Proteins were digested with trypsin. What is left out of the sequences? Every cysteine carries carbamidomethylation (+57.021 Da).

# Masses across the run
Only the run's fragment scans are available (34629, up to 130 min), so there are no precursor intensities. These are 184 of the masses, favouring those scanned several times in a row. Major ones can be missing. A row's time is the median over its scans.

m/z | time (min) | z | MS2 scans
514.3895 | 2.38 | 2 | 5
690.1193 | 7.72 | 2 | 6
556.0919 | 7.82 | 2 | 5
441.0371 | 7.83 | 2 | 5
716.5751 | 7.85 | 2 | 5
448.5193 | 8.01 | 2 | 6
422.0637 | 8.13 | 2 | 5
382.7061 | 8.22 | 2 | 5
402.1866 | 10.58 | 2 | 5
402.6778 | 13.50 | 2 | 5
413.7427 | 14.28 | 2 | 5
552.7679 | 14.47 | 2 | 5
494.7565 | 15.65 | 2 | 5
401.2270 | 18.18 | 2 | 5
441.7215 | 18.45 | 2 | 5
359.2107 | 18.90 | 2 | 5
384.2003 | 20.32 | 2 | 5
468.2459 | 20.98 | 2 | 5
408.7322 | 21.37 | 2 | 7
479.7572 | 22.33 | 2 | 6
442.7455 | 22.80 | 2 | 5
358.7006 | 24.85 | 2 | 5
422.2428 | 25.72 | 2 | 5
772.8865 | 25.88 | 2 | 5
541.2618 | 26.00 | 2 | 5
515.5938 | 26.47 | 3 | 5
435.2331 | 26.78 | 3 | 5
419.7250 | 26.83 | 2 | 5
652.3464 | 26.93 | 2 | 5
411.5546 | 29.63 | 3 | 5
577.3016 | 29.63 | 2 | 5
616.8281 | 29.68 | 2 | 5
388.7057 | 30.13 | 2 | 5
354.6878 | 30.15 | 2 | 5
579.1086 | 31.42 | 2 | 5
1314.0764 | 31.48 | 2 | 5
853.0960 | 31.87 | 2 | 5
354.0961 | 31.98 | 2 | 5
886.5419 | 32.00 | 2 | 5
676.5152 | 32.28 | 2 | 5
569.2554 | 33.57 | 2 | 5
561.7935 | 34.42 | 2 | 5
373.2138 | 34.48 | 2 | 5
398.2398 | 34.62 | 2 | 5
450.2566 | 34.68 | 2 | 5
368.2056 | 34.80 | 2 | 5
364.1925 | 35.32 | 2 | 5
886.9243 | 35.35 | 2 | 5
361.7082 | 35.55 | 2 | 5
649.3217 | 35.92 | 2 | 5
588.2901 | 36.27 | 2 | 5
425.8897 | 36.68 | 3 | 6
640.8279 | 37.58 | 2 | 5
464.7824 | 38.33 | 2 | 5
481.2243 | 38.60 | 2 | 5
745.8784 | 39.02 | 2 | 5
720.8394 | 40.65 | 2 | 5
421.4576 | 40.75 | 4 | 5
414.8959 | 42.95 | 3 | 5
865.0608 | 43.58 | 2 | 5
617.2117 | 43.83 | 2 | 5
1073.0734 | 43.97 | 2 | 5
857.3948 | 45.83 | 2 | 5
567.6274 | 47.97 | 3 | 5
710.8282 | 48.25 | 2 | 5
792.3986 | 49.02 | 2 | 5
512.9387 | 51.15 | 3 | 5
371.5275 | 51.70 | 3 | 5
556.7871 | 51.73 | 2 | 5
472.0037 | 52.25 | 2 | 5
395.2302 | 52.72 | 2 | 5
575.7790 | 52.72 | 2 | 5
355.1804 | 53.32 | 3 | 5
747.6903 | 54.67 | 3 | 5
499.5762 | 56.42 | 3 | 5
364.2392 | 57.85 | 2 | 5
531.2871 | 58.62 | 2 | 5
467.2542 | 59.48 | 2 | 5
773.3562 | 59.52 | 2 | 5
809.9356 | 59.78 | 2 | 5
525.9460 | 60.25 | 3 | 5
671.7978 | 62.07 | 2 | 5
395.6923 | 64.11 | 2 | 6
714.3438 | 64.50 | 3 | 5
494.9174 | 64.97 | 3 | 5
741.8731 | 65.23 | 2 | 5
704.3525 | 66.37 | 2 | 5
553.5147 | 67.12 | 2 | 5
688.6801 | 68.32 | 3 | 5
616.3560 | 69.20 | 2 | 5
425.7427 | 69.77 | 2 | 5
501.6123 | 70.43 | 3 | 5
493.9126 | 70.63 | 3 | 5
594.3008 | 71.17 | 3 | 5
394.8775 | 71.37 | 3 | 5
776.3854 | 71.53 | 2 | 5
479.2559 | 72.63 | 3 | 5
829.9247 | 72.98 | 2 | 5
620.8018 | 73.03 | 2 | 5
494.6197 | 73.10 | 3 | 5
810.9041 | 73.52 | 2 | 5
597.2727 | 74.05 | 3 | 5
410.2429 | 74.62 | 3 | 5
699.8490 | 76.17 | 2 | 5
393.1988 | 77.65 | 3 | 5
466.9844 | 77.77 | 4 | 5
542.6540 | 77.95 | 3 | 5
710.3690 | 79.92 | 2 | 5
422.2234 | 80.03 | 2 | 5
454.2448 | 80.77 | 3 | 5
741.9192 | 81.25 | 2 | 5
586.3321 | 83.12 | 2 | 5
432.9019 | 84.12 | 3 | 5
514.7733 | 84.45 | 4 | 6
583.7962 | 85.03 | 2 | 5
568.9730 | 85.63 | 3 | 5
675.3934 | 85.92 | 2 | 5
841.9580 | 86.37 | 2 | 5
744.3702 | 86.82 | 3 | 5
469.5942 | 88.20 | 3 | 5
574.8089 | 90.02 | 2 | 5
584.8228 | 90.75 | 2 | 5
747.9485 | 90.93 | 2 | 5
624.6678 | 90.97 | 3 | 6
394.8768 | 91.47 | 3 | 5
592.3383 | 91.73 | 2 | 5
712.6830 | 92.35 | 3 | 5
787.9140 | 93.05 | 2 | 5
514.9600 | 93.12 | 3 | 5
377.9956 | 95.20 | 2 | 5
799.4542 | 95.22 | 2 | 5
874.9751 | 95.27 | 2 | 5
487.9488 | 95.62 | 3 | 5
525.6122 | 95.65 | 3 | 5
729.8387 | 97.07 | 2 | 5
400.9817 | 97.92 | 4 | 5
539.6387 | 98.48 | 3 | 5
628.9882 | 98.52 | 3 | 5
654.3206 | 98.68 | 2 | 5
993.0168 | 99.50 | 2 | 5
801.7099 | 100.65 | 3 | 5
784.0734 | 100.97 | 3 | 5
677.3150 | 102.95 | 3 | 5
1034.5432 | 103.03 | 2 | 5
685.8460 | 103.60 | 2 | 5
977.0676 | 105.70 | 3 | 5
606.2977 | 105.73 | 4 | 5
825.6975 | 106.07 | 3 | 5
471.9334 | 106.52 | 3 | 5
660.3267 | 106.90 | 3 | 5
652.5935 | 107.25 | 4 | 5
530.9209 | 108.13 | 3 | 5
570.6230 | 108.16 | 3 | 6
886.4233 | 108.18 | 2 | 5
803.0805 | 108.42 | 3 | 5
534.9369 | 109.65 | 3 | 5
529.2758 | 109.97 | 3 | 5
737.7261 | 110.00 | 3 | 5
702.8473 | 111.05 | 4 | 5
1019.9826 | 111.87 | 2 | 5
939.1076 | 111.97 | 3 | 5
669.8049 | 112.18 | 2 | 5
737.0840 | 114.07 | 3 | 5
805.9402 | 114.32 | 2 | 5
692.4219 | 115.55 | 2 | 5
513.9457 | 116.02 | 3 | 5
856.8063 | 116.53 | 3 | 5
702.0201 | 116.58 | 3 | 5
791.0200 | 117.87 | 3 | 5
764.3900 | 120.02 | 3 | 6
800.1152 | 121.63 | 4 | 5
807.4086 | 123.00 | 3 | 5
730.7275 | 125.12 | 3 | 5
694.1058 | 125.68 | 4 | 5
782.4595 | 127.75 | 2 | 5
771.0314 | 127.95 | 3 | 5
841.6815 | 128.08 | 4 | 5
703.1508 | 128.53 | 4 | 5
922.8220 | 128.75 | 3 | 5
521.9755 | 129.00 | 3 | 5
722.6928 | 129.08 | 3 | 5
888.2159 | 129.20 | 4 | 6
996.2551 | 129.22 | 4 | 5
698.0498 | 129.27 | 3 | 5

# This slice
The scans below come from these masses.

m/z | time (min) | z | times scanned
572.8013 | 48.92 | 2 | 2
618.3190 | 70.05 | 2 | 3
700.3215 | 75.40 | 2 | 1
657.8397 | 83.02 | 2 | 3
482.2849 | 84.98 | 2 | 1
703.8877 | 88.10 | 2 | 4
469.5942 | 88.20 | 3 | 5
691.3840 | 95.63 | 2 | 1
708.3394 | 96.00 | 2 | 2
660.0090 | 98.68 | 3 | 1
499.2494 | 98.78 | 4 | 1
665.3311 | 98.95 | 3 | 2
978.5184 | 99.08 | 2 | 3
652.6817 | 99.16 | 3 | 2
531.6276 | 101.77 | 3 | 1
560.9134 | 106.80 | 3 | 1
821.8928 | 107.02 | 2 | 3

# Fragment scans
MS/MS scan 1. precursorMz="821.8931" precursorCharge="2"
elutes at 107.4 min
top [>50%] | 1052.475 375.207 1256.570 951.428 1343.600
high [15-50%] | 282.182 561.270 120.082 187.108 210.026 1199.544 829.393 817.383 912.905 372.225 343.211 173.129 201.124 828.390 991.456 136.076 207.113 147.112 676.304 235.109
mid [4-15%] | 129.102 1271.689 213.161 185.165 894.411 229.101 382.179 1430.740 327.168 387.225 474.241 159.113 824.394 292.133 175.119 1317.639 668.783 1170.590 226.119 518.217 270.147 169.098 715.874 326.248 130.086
Ions assigned: {"120.082": "immonium F", "129.102": "y1-H2O+", "130.086": "y1-NH3+", "147.112": "y1+", "159.113": "a2+", "169.098": "b2-H2O+", "173.129": "int SL-CO", "187.108": "b2+", "201.124": "int SL", "229.101": "int PM", "282.182": "b3-H2O+", "292.133": "int SGF", "375.207": "y3+", "387.225": "b4+", "561.270": "y5+", "676.304": "y6+", "894.411": "y8+", "951.428": "y9+", "1052.475": "y10+", "1199.544": "y11+", "1256.570": "y12+", "1343.600": "y13+"}
Interpretation: VSLSGFTGAFDGEPMK
Confidence: near certain

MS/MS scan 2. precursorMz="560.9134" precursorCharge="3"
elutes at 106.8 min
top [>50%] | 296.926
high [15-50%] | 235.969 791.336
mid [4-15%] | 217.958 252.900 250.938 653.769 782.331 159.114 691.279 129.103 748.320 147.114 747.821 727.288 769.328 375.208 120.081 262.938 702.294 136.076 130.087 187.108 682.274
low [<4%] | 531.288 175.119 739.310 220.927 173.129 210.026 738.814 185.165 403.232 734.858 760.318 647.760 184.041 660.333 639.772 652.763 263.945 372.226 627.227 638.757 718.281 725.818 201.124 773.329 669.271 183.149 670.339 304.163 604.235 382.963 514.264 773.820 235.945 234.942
Ions assigned: {"120.081": "immonium F", "129.103": "y1-H2O+", "130.087": "y1-NH3+", "147.114": "y1+", "159.114": "a2+", "187.108": "b2+", "375.208": "y3+", "638.757": "y12-H2O++", "647.760": "y12++", "682.274": "y13-H2O++", "691.279": "y13++", "738.814": "y14-H2O++", "739.310": "y14-NH3++", "747.821": "y14++", "748.320": "y14++ isotope", "782.331": "y15-H2O++", "791.336": "y15++"}
Interpretation: VSLSGFTGAFDGEPMK with a calcium ion in place of two protons (+37.947 Da) (unlocalised)
Confidence: toss-up

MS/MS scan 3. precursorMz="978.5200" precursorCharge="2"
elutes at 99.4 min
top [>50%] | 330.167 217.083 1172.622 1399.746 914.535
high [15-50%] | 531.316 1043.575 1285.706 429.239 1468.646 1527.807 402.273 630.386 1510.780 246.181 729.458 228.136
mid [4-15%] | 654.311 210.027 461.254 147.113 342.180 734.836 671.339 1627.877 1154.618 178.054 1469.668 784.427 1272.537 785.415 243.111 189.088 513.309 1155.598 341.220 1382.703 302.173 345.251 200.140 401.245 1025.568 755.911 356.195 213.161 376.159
Ions assigned: {"147.113": "y1+", "189.088": "a2+", "200.140": "int VQ-CO", "213.161": "int IV", "217.083": "b2+", "228.136": "int VQ", "243.111": "int QN", "246.181": "y2+", "302.173": "a3+", "330.167": "b3+", "341.220": "int IVQ", "342.180": "int VQN", "345.251": "y3+", "356.195": "int QNL", "402.273": "y4+", "429.239": "b4+", "513.309": "y5-H2O+", "531.316": "y5+", "630.386": "y6+", "654.311": "b6-NH3+", "671.339": "b6+", "729.458": "y7+", "784.427": "b7+", "914.535": "y9+", "1025.568": "y10-H2O+", "1043.575": "y10+", "1154.618": "y11-H2O+", "1155.598": "y11-NH3+", "1172.622": "y11+", "1285.706": "y12+", "1399.746": "y13+", "1510.780": "y14-NH3+", "1527.807": "y14+"}
Interpretation: SEIVQNLEEGQVVEGVVK
Confidence: near certain

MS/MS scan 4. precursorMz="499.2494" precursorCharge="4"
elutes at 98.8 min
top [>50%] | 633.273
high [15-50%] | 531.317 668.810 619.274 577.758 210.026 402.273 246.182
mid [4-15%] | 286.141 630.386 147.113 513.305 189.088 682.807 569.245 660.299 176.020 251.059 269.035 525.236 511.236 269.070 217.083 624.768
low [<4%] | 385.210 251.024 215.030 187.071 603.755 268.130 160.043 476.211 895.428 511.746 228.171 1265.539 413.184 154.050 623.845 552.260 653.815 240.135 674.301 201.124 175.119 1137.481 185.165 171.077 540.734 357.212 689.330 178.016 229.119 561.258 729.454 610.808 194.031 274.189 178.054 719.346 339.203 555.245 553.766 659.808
Compared with scan 3, the neutral mass is about 37.94 Da heavier. Shared peaks include that scan's b2+, y1+, y2+, y4+, y5+, y6+ and y7+.
Ions assigned: {"147.113": "y1+", "189.088": "a2+", "217.083": "b2+", "228.171": "y2-H2O+", "246.182": "y2+", "268.130": "int VEG-H2O", "286.141": "int VEG", "385.210": "int VVEG", "402.273": "y4+", "513.305": "y5-H2O+", "531.317": "y5+", "630.386": "y6+", "653.815": "y12-NH3++", "719.346": "y13++", "729.454": "y7+", "1137.481": "b10+", "1265.539": "b11+"}
Interpretation: SEIVQNLEEGQVVEGVVK and a calcium ion in place of two protons (+37.947 Da), position not fixed by the fragments
Confidence: very likely

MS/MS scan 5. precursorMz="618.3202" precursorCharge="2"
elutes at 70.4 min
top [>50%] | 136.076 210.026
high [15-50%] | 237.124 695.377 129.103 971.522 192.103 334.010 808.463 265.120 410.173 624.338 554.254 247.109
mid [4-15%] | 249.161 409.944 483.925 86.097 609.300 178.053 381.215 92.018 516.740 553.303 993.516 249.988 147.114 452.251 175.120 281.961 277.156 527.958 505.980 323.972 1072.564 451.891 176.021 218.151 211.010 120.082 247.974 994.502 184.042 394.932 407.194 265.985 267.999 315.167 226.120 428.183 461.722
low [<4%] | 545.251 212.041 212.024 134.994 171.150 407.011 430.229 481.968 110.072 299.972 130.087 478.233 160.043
Ions assigned: {"86.097": "immonium L/I", "129.103": "y1-H2O+", "130.087": "y1-NH3+", "136.076": "immonium Y", "147.114": "y1+", "218.151": "y2+", "237.124": "a2+", "247.109": "b2-H2O+", "265.120": "b2+", "277.156": "y5++", "315.167": "int AATA", "381.215": "y3+", "407.194": "int ATAY", "410.173": "b3-H2O+", "428.183": "b3+", "452.251": "y4+", "553.303": "y5+", "624.338": "y6+", "695.377": "y7+", "808.463": "y8+", "971.522": "y9+", "1072.564": "y10+"}
Interpretation: YTYLAATAYAK
Confidence: near certain

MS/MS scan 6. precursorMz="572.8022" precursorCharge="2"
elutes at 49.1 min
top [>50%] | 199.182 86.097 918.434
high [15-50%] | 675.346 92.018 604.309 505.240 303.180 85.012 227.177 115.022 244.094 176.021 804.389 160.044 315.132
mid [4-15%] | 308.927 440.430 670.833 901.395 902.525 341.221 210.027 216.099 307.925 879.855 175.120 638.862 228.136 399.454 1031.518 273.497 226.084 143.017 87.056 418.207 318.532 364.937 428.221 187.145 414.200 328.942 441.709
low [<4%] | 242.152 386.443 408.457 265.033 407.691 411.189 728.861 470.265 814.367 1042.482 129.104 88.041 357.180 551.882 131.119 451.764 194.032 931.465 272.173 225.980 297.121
Ions assigned: {"86.097": "immonium L/I", "87.056": "immonium N", "88.041": "immonium D", "175.120": "y1+", "199.182": "a2+", "216.099": "int NE-CO", "226.084": "int NE-H2O", "227.177": "b2+", "228.136": "int IN", "244.094": "int NE", "297.121": "int NEA-H2O", "303.180": "y3+", "315.132": "int NEA", "341.221": "b3+", "357.180": "int INE", "414.200": "int NEAV", "418.207": "y4+", "470.265": "b4+", "505.240": "y5+", "604.309": "y6+", "675.346": "y7+", "804.389": "y8+", "918.434": "y9+", "1031.518": "y10+"}
Interpretation: LINEAVSDGAR
Confidence: near certain

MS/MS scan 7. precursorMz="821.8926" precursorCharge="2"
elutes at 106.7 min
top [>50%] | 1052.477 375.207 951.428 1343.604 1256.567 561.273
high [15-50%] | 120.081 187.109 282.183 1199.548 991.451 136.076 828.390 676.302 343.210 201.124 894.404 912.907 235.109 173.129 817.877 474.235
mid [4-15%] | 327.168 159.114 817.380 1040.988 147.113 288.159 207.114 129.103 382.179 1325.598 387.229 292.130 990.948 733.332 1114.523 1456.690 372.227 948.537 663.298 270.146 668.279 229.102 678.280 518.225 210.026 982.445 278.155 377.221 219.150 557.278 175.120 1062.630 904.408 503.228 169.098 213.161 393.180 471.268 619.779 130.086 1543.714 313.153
Same precursor as scan 1. The peaks in common include scan 1's y5+, y6+, y8+, y9+, y10+, y11+, y12+ and y13+.
Ions assigned: {"120.081": "immonium F", "129.103": "y1-H2O+", "130.086": "y1-NH3+", "147.113": "y1+", "159.114": "a2+", "169.098": "b2-H2O+", "173.129": "int SL-CO", "187.109": "b2+", "201.124": "int SL", "229.102": "int PM", "270.146": "int SLS-H2O", "278.155": "y2+", "282.183": "b3-H2O+", "288.159": "int SLS", "292.130": "int SGF", "375.207": "y3+", "387.229": "b4+", "393.180": "int SGFT", "518.225": "y10-NH3++", "561.273": "y5+", "619.779": "y12-H2O++", "663.298": "y13-H2O++", "676.302": "y6+", "894.404": "y8+", "951.428": "y9+", "1052.477": "y10+", "1199.548": "y11+", "1256.567": "y12+", "1325.598": "y13-H2O+", "1343.604": "y13+", "1456.690": "y14+", "1543.714": "y15+"}
Interpretation: VSLSGFTGAFDGEPMK
Confidence: near certain

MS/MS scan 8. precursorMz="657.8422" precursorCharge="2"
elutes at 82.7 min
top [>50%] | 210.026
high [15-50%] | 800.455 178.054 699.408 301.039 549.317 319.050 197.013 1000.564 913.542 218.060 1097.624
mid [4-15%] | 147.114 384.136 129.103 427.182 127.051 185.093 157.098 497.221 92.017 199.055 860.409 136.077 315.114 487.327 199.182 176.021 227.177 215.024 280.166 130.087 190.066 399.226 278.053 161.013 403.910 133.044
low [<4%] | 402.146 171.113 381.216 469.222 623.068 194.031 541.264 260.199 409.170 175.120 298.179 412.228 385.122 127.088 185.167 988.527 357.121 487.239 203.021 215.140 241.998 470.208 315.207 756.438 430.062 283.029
Ions assigned: {"129.103": "y1-H2O+", "130.087": "y1-NH3+", "133.044": "a1+", "147.114": "y1+", "190.066": "a2+", "218.060": "b2+", "260.199": "y2+", "280.166": "int PSI-H2O", "298.179": "int PSI", "315.114": "b3+", "384.136": "b4-H2O+", "399.226": "int PSIT", "402.146": "b4+", "487.327": "y4+", "497.221": "b5-H2O+", "549.317": "y10++", "699.408": "y6+", "800.455": "y7+", "913.542": "y8+", "1097.624": "y10+"}
Interpretation: CGPSITPDNLLK
Confidence: near certain

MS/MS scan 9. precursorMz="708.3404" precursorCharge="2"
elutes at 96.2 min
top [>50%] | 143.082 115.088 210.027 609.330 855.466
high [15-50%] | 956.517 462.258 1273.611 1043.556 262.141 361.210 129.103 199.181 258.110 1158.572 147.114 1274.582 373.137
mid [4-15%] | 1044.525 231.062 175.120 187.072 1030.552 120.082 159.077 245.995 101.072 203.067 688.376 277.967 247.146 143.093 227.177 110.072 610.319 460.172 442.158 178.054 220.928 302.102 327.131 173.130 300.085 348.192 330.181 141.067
Ions assigned: {"115.088": "a2+", "120.082": "immonium F", "129.103": "y1-H2O+", "143.082": "b2+", "147.114": "y1+", "159.077": "int AD-CO", "187.072": "int AD", "203.067": "int DS", "231.062": "int DD", "247.146": "int FV", "258.110": "b3+", "262.141": "y2+", "302.102": "int ADD", "330.181": "int TFV-H2O", "348.192": "int TFV", "361.210": "y3+", "373.137": "b4+", "442.158": "b5-H2O+", "460.172": "b5+", "462.258": "y4+", "609.330": "y5+", "855.466": "y7+", "956.517": "y8+", "1043.556": "y9+", "1158.572": "y10+", "1273.611": "y11+"}
Interpretation: AADDSTFVFTVDK
Confidence: near certain

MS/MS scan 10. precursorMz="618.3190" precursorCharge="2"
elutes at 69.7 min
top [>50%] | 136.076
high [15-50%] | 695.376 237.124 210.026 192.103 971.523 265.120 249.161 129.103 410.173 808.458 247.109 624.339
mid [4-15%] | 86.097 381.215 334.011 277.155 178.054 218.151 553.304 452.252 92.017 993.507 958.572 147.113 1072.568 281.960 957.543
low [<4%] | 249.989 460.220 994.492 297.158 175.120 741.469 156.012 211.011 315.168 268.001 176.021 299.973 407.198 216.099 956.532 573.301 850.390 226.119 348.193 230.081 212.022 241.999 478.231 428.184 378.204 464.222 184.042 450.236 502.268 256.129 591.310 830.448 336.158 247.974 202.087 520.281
The same precursor as scan 5. Recurring here: that scan's y4+, y5+, y5++, y6+, y7+, y8+, y9+ and y10+.
Ions assigned: {"86.097": "immonium L/I", "129.103": "y1-H2O+", "136.076": "immonium Y", "147.113": "y1+", "218.151": "y2+", "237.124": "a2+", "247.109": "b2-H2O+", "265.120": "b2+", "277.155": "y5++", "315.168": "int AATA", "336.158": "int TAY", "348.193": "y7++", "378.204": "int TYL", "381.215": "y3+", "407.198": "int ATAY", "410.173": "b3-H2O+", "428.184": "b3+", "452.252": "y4+", "553.304": "y5+", "624.339": "y6+", "695.376": "y7+", "808.458": "y8+", "971.523": "y9+", "1072.568": "y10+"}
Interpretation: YTYLAATAYAK
Confidence: near certain

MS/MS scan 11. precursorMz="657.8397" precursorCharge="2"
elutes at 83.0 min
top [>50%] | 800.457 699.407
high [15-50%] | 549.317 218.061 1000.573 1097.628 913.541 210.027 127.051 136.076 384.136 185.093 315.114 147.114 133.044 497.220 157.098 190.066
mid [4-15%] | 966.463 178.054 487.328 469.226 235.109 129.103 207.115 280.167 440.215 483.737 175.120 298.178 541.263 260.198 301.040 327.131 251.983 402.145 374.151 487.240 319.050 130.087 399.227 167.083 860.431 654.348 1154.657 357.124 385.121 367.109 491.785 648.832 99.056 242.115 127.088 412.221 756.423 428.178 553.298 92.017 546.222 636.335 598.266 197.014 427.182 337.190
Same precursor as scan 8 and at about the same time. Recurring here: scan 8's y1+, y2+, y4+, y6+, y7+, y8+, y10+ and y10++.
Ions assigned: {"129.103": "y1-H2O+", "130.087": "y1-NH3+", "133.044": "a1+", "147.114": "y1+", "157.098": "int PS-CO", "167.083": "int PS-H2O", "185.093": "int PS", "190.066": "a2+", "218.061": "b2+", "242.115": "int GPS", "260.198": "y2+", "280.167": "int PSI-H2O", "298.178": "int PSI", "315.114": "b3+", "327.131": "int PDN", "374.151": "a4+", "384.136": "b4-H2O+", "399.227": "int PSIT", "402.145": "b4+", "428.178": "int TPDN", "440.215": "int PDNL", "487.328": "y4+", "491.785": "y9-H2O++", "497.220": "b5-H2O+", "549.317": "y10++", "553.298": "int PDNLL", "598.266": "b6-H2O+", "648.832": "precursor-H2O++", "699.407": "y6+", "800.457": "y7+", "913.541": "y8+", "1000.573": "y9+", "1097.628": "y10+", "1154.657": "y11+"}
Interpretation: CGPSITPDNLLK
Confidence: near certain

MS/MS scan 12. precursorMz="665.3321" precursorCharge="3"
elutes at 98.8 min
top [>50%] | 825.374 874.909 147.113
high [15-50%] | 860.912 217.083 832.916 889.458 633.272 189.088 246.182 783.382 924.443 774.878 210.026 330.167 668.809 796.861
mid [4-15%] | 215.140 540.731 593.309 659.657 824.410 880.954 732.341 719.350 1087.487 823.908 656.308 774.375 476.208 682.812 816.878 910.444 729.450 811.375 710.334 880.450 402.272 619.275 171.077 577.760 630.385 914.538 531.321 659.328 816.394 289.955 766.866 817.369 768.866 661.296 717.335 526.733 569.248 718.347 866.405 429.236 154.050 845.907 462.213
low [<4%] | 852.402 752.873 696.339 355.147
Against scan 3, this peptide measures about 37.95 Da heavier. Recurring here: that scan's b4+, y1+, y2+, y4+, y5+, y6+, y7+ and y9+.
Ions assigned: {"147.113": "y1+", "189.088": "a2+", "217.083": "b2+", "246.182": "y2+", "330.167": "b3+", "402.272": "y4+", "429.236": "b4+", "531.321": "y5+", "593.309": "y16+++", "630.385": "y6+", "659.328": "precursor-H2O+++", "659.657": "precursor-NH3+++", "719.350": "y13++", "729.450": "y7+", "774.375": "y14-H2O++", "774.878": "y14-NH3++", "783.382": "y14++", "823.908": "y15-H2O++", "824.410": "y15-NH3++", "832.916": "y15++", "880.450": "y16-H2O++", "880.954": "y16-NH3++", "889.458": "y16++", "914.538": "y9+"}
Interpretation: SEIVQNLEEGQVVEGVVK with a potassium ion in place of a proton (+37.956 Da) (unlocalised)
Confidence: very likely

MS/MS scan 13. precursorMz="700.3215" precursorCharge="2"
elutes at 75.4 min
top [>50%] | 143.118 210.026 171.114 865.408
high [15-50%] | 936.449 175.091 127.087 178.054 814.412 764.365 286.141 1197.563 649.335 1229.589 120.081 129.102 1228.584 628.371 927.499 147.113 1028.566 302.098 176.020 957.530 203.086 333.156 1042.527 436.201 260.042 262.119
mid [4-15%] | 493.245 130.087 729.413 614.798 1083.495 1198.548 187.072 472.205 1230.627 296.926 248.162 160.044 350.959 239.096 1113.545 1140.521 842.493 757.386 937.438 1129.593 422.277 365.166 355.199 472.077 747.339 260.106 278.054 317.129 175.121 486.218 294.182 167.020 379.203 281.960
Ions assigned: {"120.081": "immonium F", "129.102": "y1-H2O+", "130.087": "y1-NH3+", "147.113": "y1+", "175.091": "a2+", "203.086": "b2+", "248.162": "y2+", "260.106": "b3+", "262.119": "int GGF", "317.129": "b4+", "333.156": "int GGFA", "379.203": "y3+", "493.245": "y4+", "649.335": "y6+", "747.339": "y7-NH3+", "764.365": "y7+", "865.408": "y8+", "936.449": "y9+", "1197.563": "y12+"}
Interpretation: AMGGFATN(deam)GVNMTK
Confidence: near certain

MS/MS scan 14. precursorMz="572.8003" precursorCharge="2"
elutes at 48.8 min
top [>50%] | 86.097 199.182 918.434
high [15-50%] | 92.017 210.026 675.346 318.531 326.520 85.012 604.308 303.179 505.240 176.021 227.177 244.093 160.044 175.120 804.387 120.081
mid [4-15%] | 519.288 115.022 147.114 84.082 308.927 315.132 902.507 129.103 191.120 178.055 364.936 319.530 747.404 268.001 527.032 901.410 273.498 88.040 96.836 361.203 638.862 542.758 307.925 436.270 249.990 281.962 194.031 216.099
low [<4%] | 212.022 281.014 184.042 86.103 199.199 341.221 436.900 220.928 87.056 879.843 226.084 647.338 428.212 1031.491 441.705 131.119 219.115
Same precursor as scan 6 and at about the same time. Recurring here: that scan's b3+, y1+, y3+, y5+, y6+, y7+, y8+ and y9+.
Ions assigned: {"86.097": "immonium L/I", "87.056": "immonium N", "88.040": "immonium D", "175.120": "y1+", "199.182": "a2+", "216.099": "int NE-CO", "226.084": "int NE-H2O", "227.177": "b2+", "244.093": "int NE", "303.179": "y3+", "315.132": "int NEA", "341.221": "b3+", "505.240": "y5+", "604.308": "y6+", "675.346": "y7+", "804.387": "y8+", "901.410": "y9-NH3+", "918.434": "y9+"}
Interpretation: LINEAVSDGAR
Confidence: near certain

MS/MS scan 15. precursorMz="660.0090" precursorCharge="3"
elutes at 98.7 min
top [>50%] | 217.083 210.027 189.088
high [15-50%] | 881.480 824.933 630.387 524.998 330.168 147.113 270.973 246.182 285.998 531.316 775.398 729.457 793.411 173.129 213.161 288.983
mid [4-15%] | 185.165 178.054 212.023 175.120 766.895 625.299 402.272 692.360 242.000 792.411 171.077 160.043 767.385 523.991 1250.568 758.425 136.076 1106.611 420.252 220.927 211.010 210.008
Relative to scan 3, this peptide measures about 21.98 Da heavier. Shared peaks include that scan's b2+, b3+, y1+, y2+, y4+, y5+, y6+ and y7+.
Ions assigned: {"147.113": "y1+", "173.129": "y3++", "185.165": "int IV-CO", "189.088": "a2+", "213.161": "int IV", "217.083": "b2+", "246.182": "y2+", "330.168": "b3+", "402.272": "y4+", "420.252": "y8-H2O++", "531.316": "y5+", "630.387": "y6+", "729.457": "y7+", "775.398": "y14++", "824.933": "y15++", "881.480": "y16++"}
Interpretation: SEIVQNLEEGQVVEGVVK, carrying a sodium ion in place of a proton (+21.982 Da) at an undetermined site
Confidence: very likely

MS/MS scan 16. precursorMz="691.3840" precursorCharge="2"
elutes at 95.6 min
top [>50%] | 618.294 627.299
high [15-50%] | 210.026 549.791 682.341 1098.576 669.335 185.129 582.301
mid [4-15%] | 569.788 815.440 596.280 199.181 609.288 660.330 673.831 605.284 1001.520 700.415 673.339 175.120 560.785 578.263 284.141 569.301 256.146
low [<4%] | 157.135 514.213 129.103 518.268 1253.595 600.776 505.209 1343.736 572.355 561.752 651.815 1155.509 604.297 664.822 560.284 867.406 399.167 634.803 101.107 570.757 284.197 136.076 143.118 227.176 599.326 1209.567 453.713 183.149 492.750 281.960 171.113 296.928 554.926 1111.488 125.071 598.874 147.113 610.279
Ions assigned: {"157.135": "a2+", "175.120": "y1+", "185.129": "b2+", "284.197": "b3+", "399.167": "int PWD", "492.750": "y8-NH3++", "549.791": "y9++", "572.355": "y5+", "599.326": "y10++", "700.415": "y6+", "815.440": "y7+", "1001.520": "y8+", "1098.576": "y9+"}
Interpretation: LAVPWDQGQIVR
Confidence: near certain

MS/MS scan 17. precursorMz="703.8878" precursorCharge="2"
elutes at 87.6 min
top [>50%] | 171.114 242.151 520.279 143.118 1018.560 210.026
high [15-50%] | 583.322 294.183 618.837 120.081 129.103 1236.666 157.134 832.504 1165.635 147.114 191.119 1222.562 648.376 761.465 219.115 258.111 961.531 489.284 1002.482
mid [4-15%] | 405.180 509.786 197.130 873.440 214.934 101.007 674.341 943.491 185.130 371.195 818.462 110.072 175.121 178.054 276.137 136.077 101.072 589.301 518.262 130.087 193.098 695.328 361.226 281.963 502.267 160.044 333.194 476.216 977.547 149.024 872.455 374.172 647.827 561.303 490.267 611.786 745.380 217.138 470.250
Ions assigned: {"120.081": "immonium F", "129.103": "y1-H2O+", "130.087": "y1-NH3+", "143.118": "a2+", "147.114": "y1+", "157.134": "int AL-CO", "171.114": "b2+", "185.130": "int AL", "191.119": "int AF-CO", "219.115": "int AF", "242.151": "b3+", "258.111": "int GEA", "276.137": "int AFG", "294.183": "y2+", "371.195": "int GEAL", "374.172": "int PEF", "405.180": "int AFGE", "502.267": "y4-H2O+", "509.786": "y9++", "520.279": "y4+", "583.322": "y10++", "618.837": "y11++", "648.376": "y5+", "761.465": "y6+", "832.504": "y7+", "961.531": "y8+", "1018.560": "y9+", "1165.635": "y10+", "1236.666": "y11+"}
Interpretation: AVAFGEALKPEFK
Confidence: near certain

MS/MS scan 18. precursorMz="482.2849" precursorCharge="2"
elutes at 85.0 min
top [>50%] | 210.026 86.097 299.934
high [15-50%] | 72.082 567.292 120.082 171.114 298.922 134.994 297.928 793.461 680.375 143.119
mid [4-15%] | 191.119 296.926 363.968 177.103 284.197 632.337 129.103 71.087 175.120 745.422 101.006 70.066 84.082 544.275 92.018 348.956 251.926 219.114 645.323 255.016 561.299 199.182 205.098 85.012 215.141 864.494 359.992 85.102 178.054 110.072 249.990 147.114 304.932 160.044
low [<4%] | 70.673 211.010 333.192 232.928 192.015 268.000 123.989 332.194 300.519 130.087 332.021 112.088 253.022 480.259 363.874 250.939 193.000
Ions assigned: {"72.082": "immonium V", "86.097": "immonium L/I", "112.088": "immonium R-NH3", "120.082": "immonium F", "143.119": "a2+", "171.114": "b2+", "175.120": "y1+", "284.197": "b3+", "333.192": "y3+", "480.259": "y4+", "567.292": "y5+", "680.375": "y6+", "793.461": "y7+", "864.494": "y8+"}
Interpretation: VALLSFGTR
Confidence: near certain

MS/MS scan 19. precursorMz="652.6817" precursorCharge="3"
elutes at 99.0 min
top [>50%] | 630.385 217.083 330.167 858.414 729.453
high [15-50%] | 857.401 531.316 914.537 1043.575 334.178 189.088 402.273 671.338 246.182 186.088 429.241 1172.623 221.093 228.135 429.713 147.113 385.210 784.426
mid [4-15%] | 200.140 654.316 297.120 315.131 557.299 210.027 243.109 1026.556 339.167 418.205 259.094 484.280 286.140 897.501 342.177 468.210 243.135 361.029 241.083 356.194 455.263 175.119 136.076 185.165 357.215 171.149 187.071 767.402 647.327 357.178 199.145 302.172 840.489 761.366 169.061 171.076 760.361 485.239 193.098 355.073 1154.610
Same neutral mass as scan 3, at another charge and at about the same time. The peaks in common include that scan's y2+, y4+, y5+, y6+, y7+, y9+, y10+ and y11+.
Ions assigned: {"147.113": "y1+", "169.061": "int EG-H2O", "171.149": "int VV-CO", "186.088": "int GQ", "187.071": "int EG", "189.088": "a2+", "199.145": "int VV", "200.140": "int VQ-CO", "217.083": "b2+", "228.135": "int VQ", "241.083": "int EE-H2O", "243.109": "int QN", "243.135": "int EI", "246.182": "y2+", "259.094": "int EE", "286.140": "int VEG", "297.120": "int EGQ-H2O", "302.172": "a3+", "315.131": "int EGQ", "330.167": "b3+", "339.167": "int NLE-H2O", "342.177": "int VQN", "356.194": "int QNL", "357.178": "int NLE", "385.210": "int VVEG", "402.273": "y4+", "429.241": "b4+", "455.263": "int IVQN", "485.239": "int QNLE", "531.316": "y5+", "557.299": "b5+", "630.385": "y6+", "654.316": "b6-NH3+", "671.338": "b6+", "729.453": "y7+", "767.402": "b7-NH3+", "784.426": "b7+", "840.489": "y8-NH3+", "897.501": "y9-NH3+", "914.537": "y9+", "1026.556": "y10-NH3+", "1043.575": "y10+", "1154.610": "y11-H2O+", "1172.623": "y11+"}
Interpretation: SEIVQNLEEGQVVEGVVK
Confidence: near certain

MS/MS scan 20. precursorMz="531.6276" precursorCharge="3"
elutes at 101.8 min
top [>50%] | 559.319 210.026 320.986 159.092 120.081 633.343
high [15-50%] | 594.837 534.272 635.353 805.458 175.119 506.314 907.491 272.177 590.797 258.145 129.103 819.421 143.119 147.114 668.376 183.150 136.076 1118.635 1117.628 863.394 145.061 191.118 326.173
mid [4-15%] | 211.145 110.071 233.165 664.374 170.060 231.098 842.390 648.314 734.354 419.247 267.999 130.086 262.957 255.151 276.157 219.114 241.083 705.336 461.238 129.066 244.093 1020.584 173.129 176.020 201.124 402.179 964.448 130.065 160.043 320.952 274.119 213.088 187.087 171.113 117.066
Ions assigned: {"117.066": "a2+", "120.081": "immonium F", "129.103": "y1-H2O+", "130.086": "y1-NH3+", "145.061": "b2+", "147.114": "y1+", "258.145": "b3+", "276.157": "y2+", "326.173": "int PID", "461.238": "int AFIE", "559.319": "y10++", "594.837": "y11++", "664.374": "y6+", "668.376": "y12++", "907.491": "y8+", "1020.584": "y9+", "1117.628": "y10+", "1118.635": "y10+ isotope"}
Interpretation: SGLFAPIDKGAFIEK
Confidence: near certain

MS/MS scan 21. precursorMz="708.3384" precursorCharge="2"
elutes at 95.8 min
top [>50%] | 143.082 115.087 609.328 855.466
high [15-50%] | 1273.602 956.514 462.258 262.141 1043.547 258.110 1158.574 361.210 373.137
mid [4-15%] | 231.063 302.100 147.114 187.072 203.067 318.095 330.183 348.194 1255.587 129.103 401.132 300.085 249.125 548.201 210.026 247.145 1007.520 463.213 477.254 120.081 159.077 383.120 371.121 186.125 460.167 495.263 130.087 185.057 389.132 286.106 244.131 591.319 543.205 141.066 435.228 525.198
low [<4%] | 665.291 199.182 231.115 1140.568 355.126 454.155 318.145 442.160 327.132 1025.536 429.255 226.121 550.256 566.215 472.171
Same precursor as scan 9 and at about the same time. Shared peaks include scan 9's y3+, y4+, y5+, y7+, y8+, y9+, y10+ and y11+.
Ions assigned: {"115.087": "a2+", "120.081": "immonium F", "129.103": "y1-H2O+", "130.087": "y1-NH3+", "143.082": "b2+", "147.114": "y1+", "159.077": "int AD-CO", "185.057": "int DS-H2O", "187.072": "int AD", "203.067": "int DS", "231.063": "int DD", "231.115": "int TF-H2O", "244.131": "y2-H2O+", "247.145": "int FV", "249.125": "int TF", "258.110": "b3+", "262.141": "y2+", "300.085": "int DDS-H2O", "302.100": "int ADD", "318.095": "int DDS", "330.183": "int TFV-H2O", "348.194": "int TFV", "355.126": "b4-H2O+", "361.210": "y3+", "373.137": "b4+", "389.132": "int ADDS", "435.228": "int STFV", "442.160": "b5-H2O+", "460.167": "b5+", "462.258": "y4+", "495.263": "int TFVF", "543.205": "b6-H2O+", "591.319": "y5-H2O+", "609.328": "y5+", "855.466": "y7+", "956.514": "y8+", "1025.536": "y9-H2O+", "1043.547": "y9+", "1140.568": "y10-H2O+", "1158.574": "y10+", "1255.587": "y11-H2O+", "1273.602": "y11+"}
Interpretation: AADDSTFVFTVDK
Confidence: near certain

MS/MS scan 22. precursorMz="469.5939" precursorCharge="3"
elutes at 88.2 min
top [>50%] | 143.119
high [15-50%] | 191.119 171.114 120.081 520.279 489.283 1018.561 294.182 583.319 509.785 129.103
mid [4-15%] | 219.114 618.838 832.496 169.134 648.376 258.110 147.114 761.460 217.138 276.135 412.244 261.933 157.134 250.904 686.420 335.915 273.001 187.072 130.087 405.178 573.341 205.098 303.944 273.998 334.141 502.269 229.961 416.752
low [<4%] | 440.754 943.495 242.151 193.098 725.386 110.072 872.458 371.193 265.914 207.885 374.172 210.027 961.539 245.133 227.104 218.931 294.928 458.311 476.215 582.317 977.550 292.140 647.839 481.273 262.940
The same neutral mass as scan 17, in a different charge state. Recurring here: that scan's y5+, y6+, y7+, y8+, y9+, y9++, y10++ and y11++.
Ions assigned: {"120.081": "immonium F", "129.103": "y1-H2O+", "130.087": "y1-NH3+", "143.119": "a2+", "147.114": "y1+", "171.114": "b2+", "187.072": "int GE", "191.119": "int AF-CO", "205.098": "int FG", "219.114": "int AF", "227.104": "int PE", "242.151": "b3+", "258.110": "int GEA", "276.135": "int AFG", "294.182": "y2+", "334.141": "int FGE", "371.193": "int GEAL", "374.172": "int PEF", "405.178": "int AFGE", "416.752": "y7++", "481.273": "y8++", "502.269": "y4-H2O+", "509.785": "y9++", "520.279": "y4+", "583.319": "y10++", "618.838": "y11++", "648.376": "y5+", "761.460": "y6+", "832.496": "y7+", "961.539": "y8+", "1018.561": "y9+"}
Interpretation: AVAFGEALKPEFK
Confidence: near certain

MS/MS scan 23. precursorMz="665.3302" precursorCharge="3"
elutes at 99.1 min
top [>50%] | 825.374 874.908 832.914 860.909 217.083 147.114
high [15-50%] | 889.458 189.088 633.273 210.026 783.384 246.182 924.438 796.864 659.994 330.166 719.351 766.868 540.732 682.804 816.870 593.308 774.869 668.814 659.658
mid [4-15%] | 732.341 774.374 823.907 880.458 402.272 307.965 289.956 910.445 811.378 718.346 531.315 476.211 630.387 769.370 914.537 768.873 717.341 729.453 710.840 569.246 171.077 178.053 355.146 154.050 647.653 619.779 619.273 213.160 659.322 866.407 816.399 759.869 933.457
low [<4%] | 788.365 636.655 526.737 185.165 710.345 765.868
The same neutral mass as scan 4, in a different charge state and at about the same time. Recurring here: that scan's b2+, y1+, y2+, y4+, y5+, y6+, y7+ and y13++.
Ions assigned: {"147.114": "y1+", "185.165": "int IV-CO", "189.088": "a2+", "213.160": "int IV", "217.083": "b2+", "246.182": "y2+", "330.166": "b3+", "402.272": "y4+", "531.315": "y5+", "593.308": "y16+++", "630.387": "y6+", "659.658": "precursor-NH3+++", "659.994": "precursor-NH3+++ isotope", "710.345": "y13-H2O++", "710.840": "y13-NH3++", "719.351": "y13++", "729.453": "y7+", "774.374": "y14-H2O++", "774.869": "y14-NH3++", "783.384": "y14++", "823.907": "y15-H2O++", "832.914": "y15++", "880.458": "y16-H2O++", "889.458": "y16++", "914.537": "y9+"}
Interpretation: SEIVQNLEEGQVVEGVVK + a calcium ion in place of two protons (+37.947 Da) (site open)
Confidence: very likely

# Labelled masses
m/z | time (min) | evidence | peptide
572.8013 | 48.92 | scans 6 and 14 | LINEAVSDGAR
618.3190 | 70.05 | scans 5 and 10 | YTYLAATAYAK
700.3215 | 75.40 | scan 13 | AMGGFATN(deam)GVNMTK
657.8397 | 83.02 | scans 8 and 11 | CGPSITPDNLLK
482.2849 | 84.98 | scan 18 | VALLSFGTR
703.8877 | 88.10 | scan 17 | AVAFGEALKPEFK
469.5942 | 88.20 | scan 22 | AVAFGEALKPEFK
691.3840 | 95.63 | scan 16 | LAVPWDQGQIVR
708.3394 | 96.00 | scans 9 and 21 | AADDSTFVFTVDK
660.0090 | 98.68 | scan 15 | SEIVQNLEEGQVVEGVVK + a sodium ion in place of a proton (+21.982 Da) (site open)
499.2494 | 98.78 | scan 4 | SEIVQNLEEGQVVEGVVK with a calcium ion in place of two protons (+37.947 Da); the site is not settled
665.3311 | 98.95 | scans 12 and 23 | SEIVQNLEEGQVVEGVVK plus a potassium ion in place of a proton (+37.956 Da), site not determined
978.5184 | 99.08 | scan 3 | SEIVQNLEEGQVVEGVVK
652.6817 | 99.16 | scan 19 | SEIVQNLEEGQVVEGVVK
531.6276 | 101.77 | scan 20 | SGLFAPIDKGAFIEK
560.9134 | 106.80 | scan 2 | VSLSGFTGAFDGEPMK with a calcium ion in place of two protons (+37.947 Da); the site is not settled (only a guess)
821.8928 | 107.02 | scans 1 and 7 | VSLSGFTGAFDGEPMK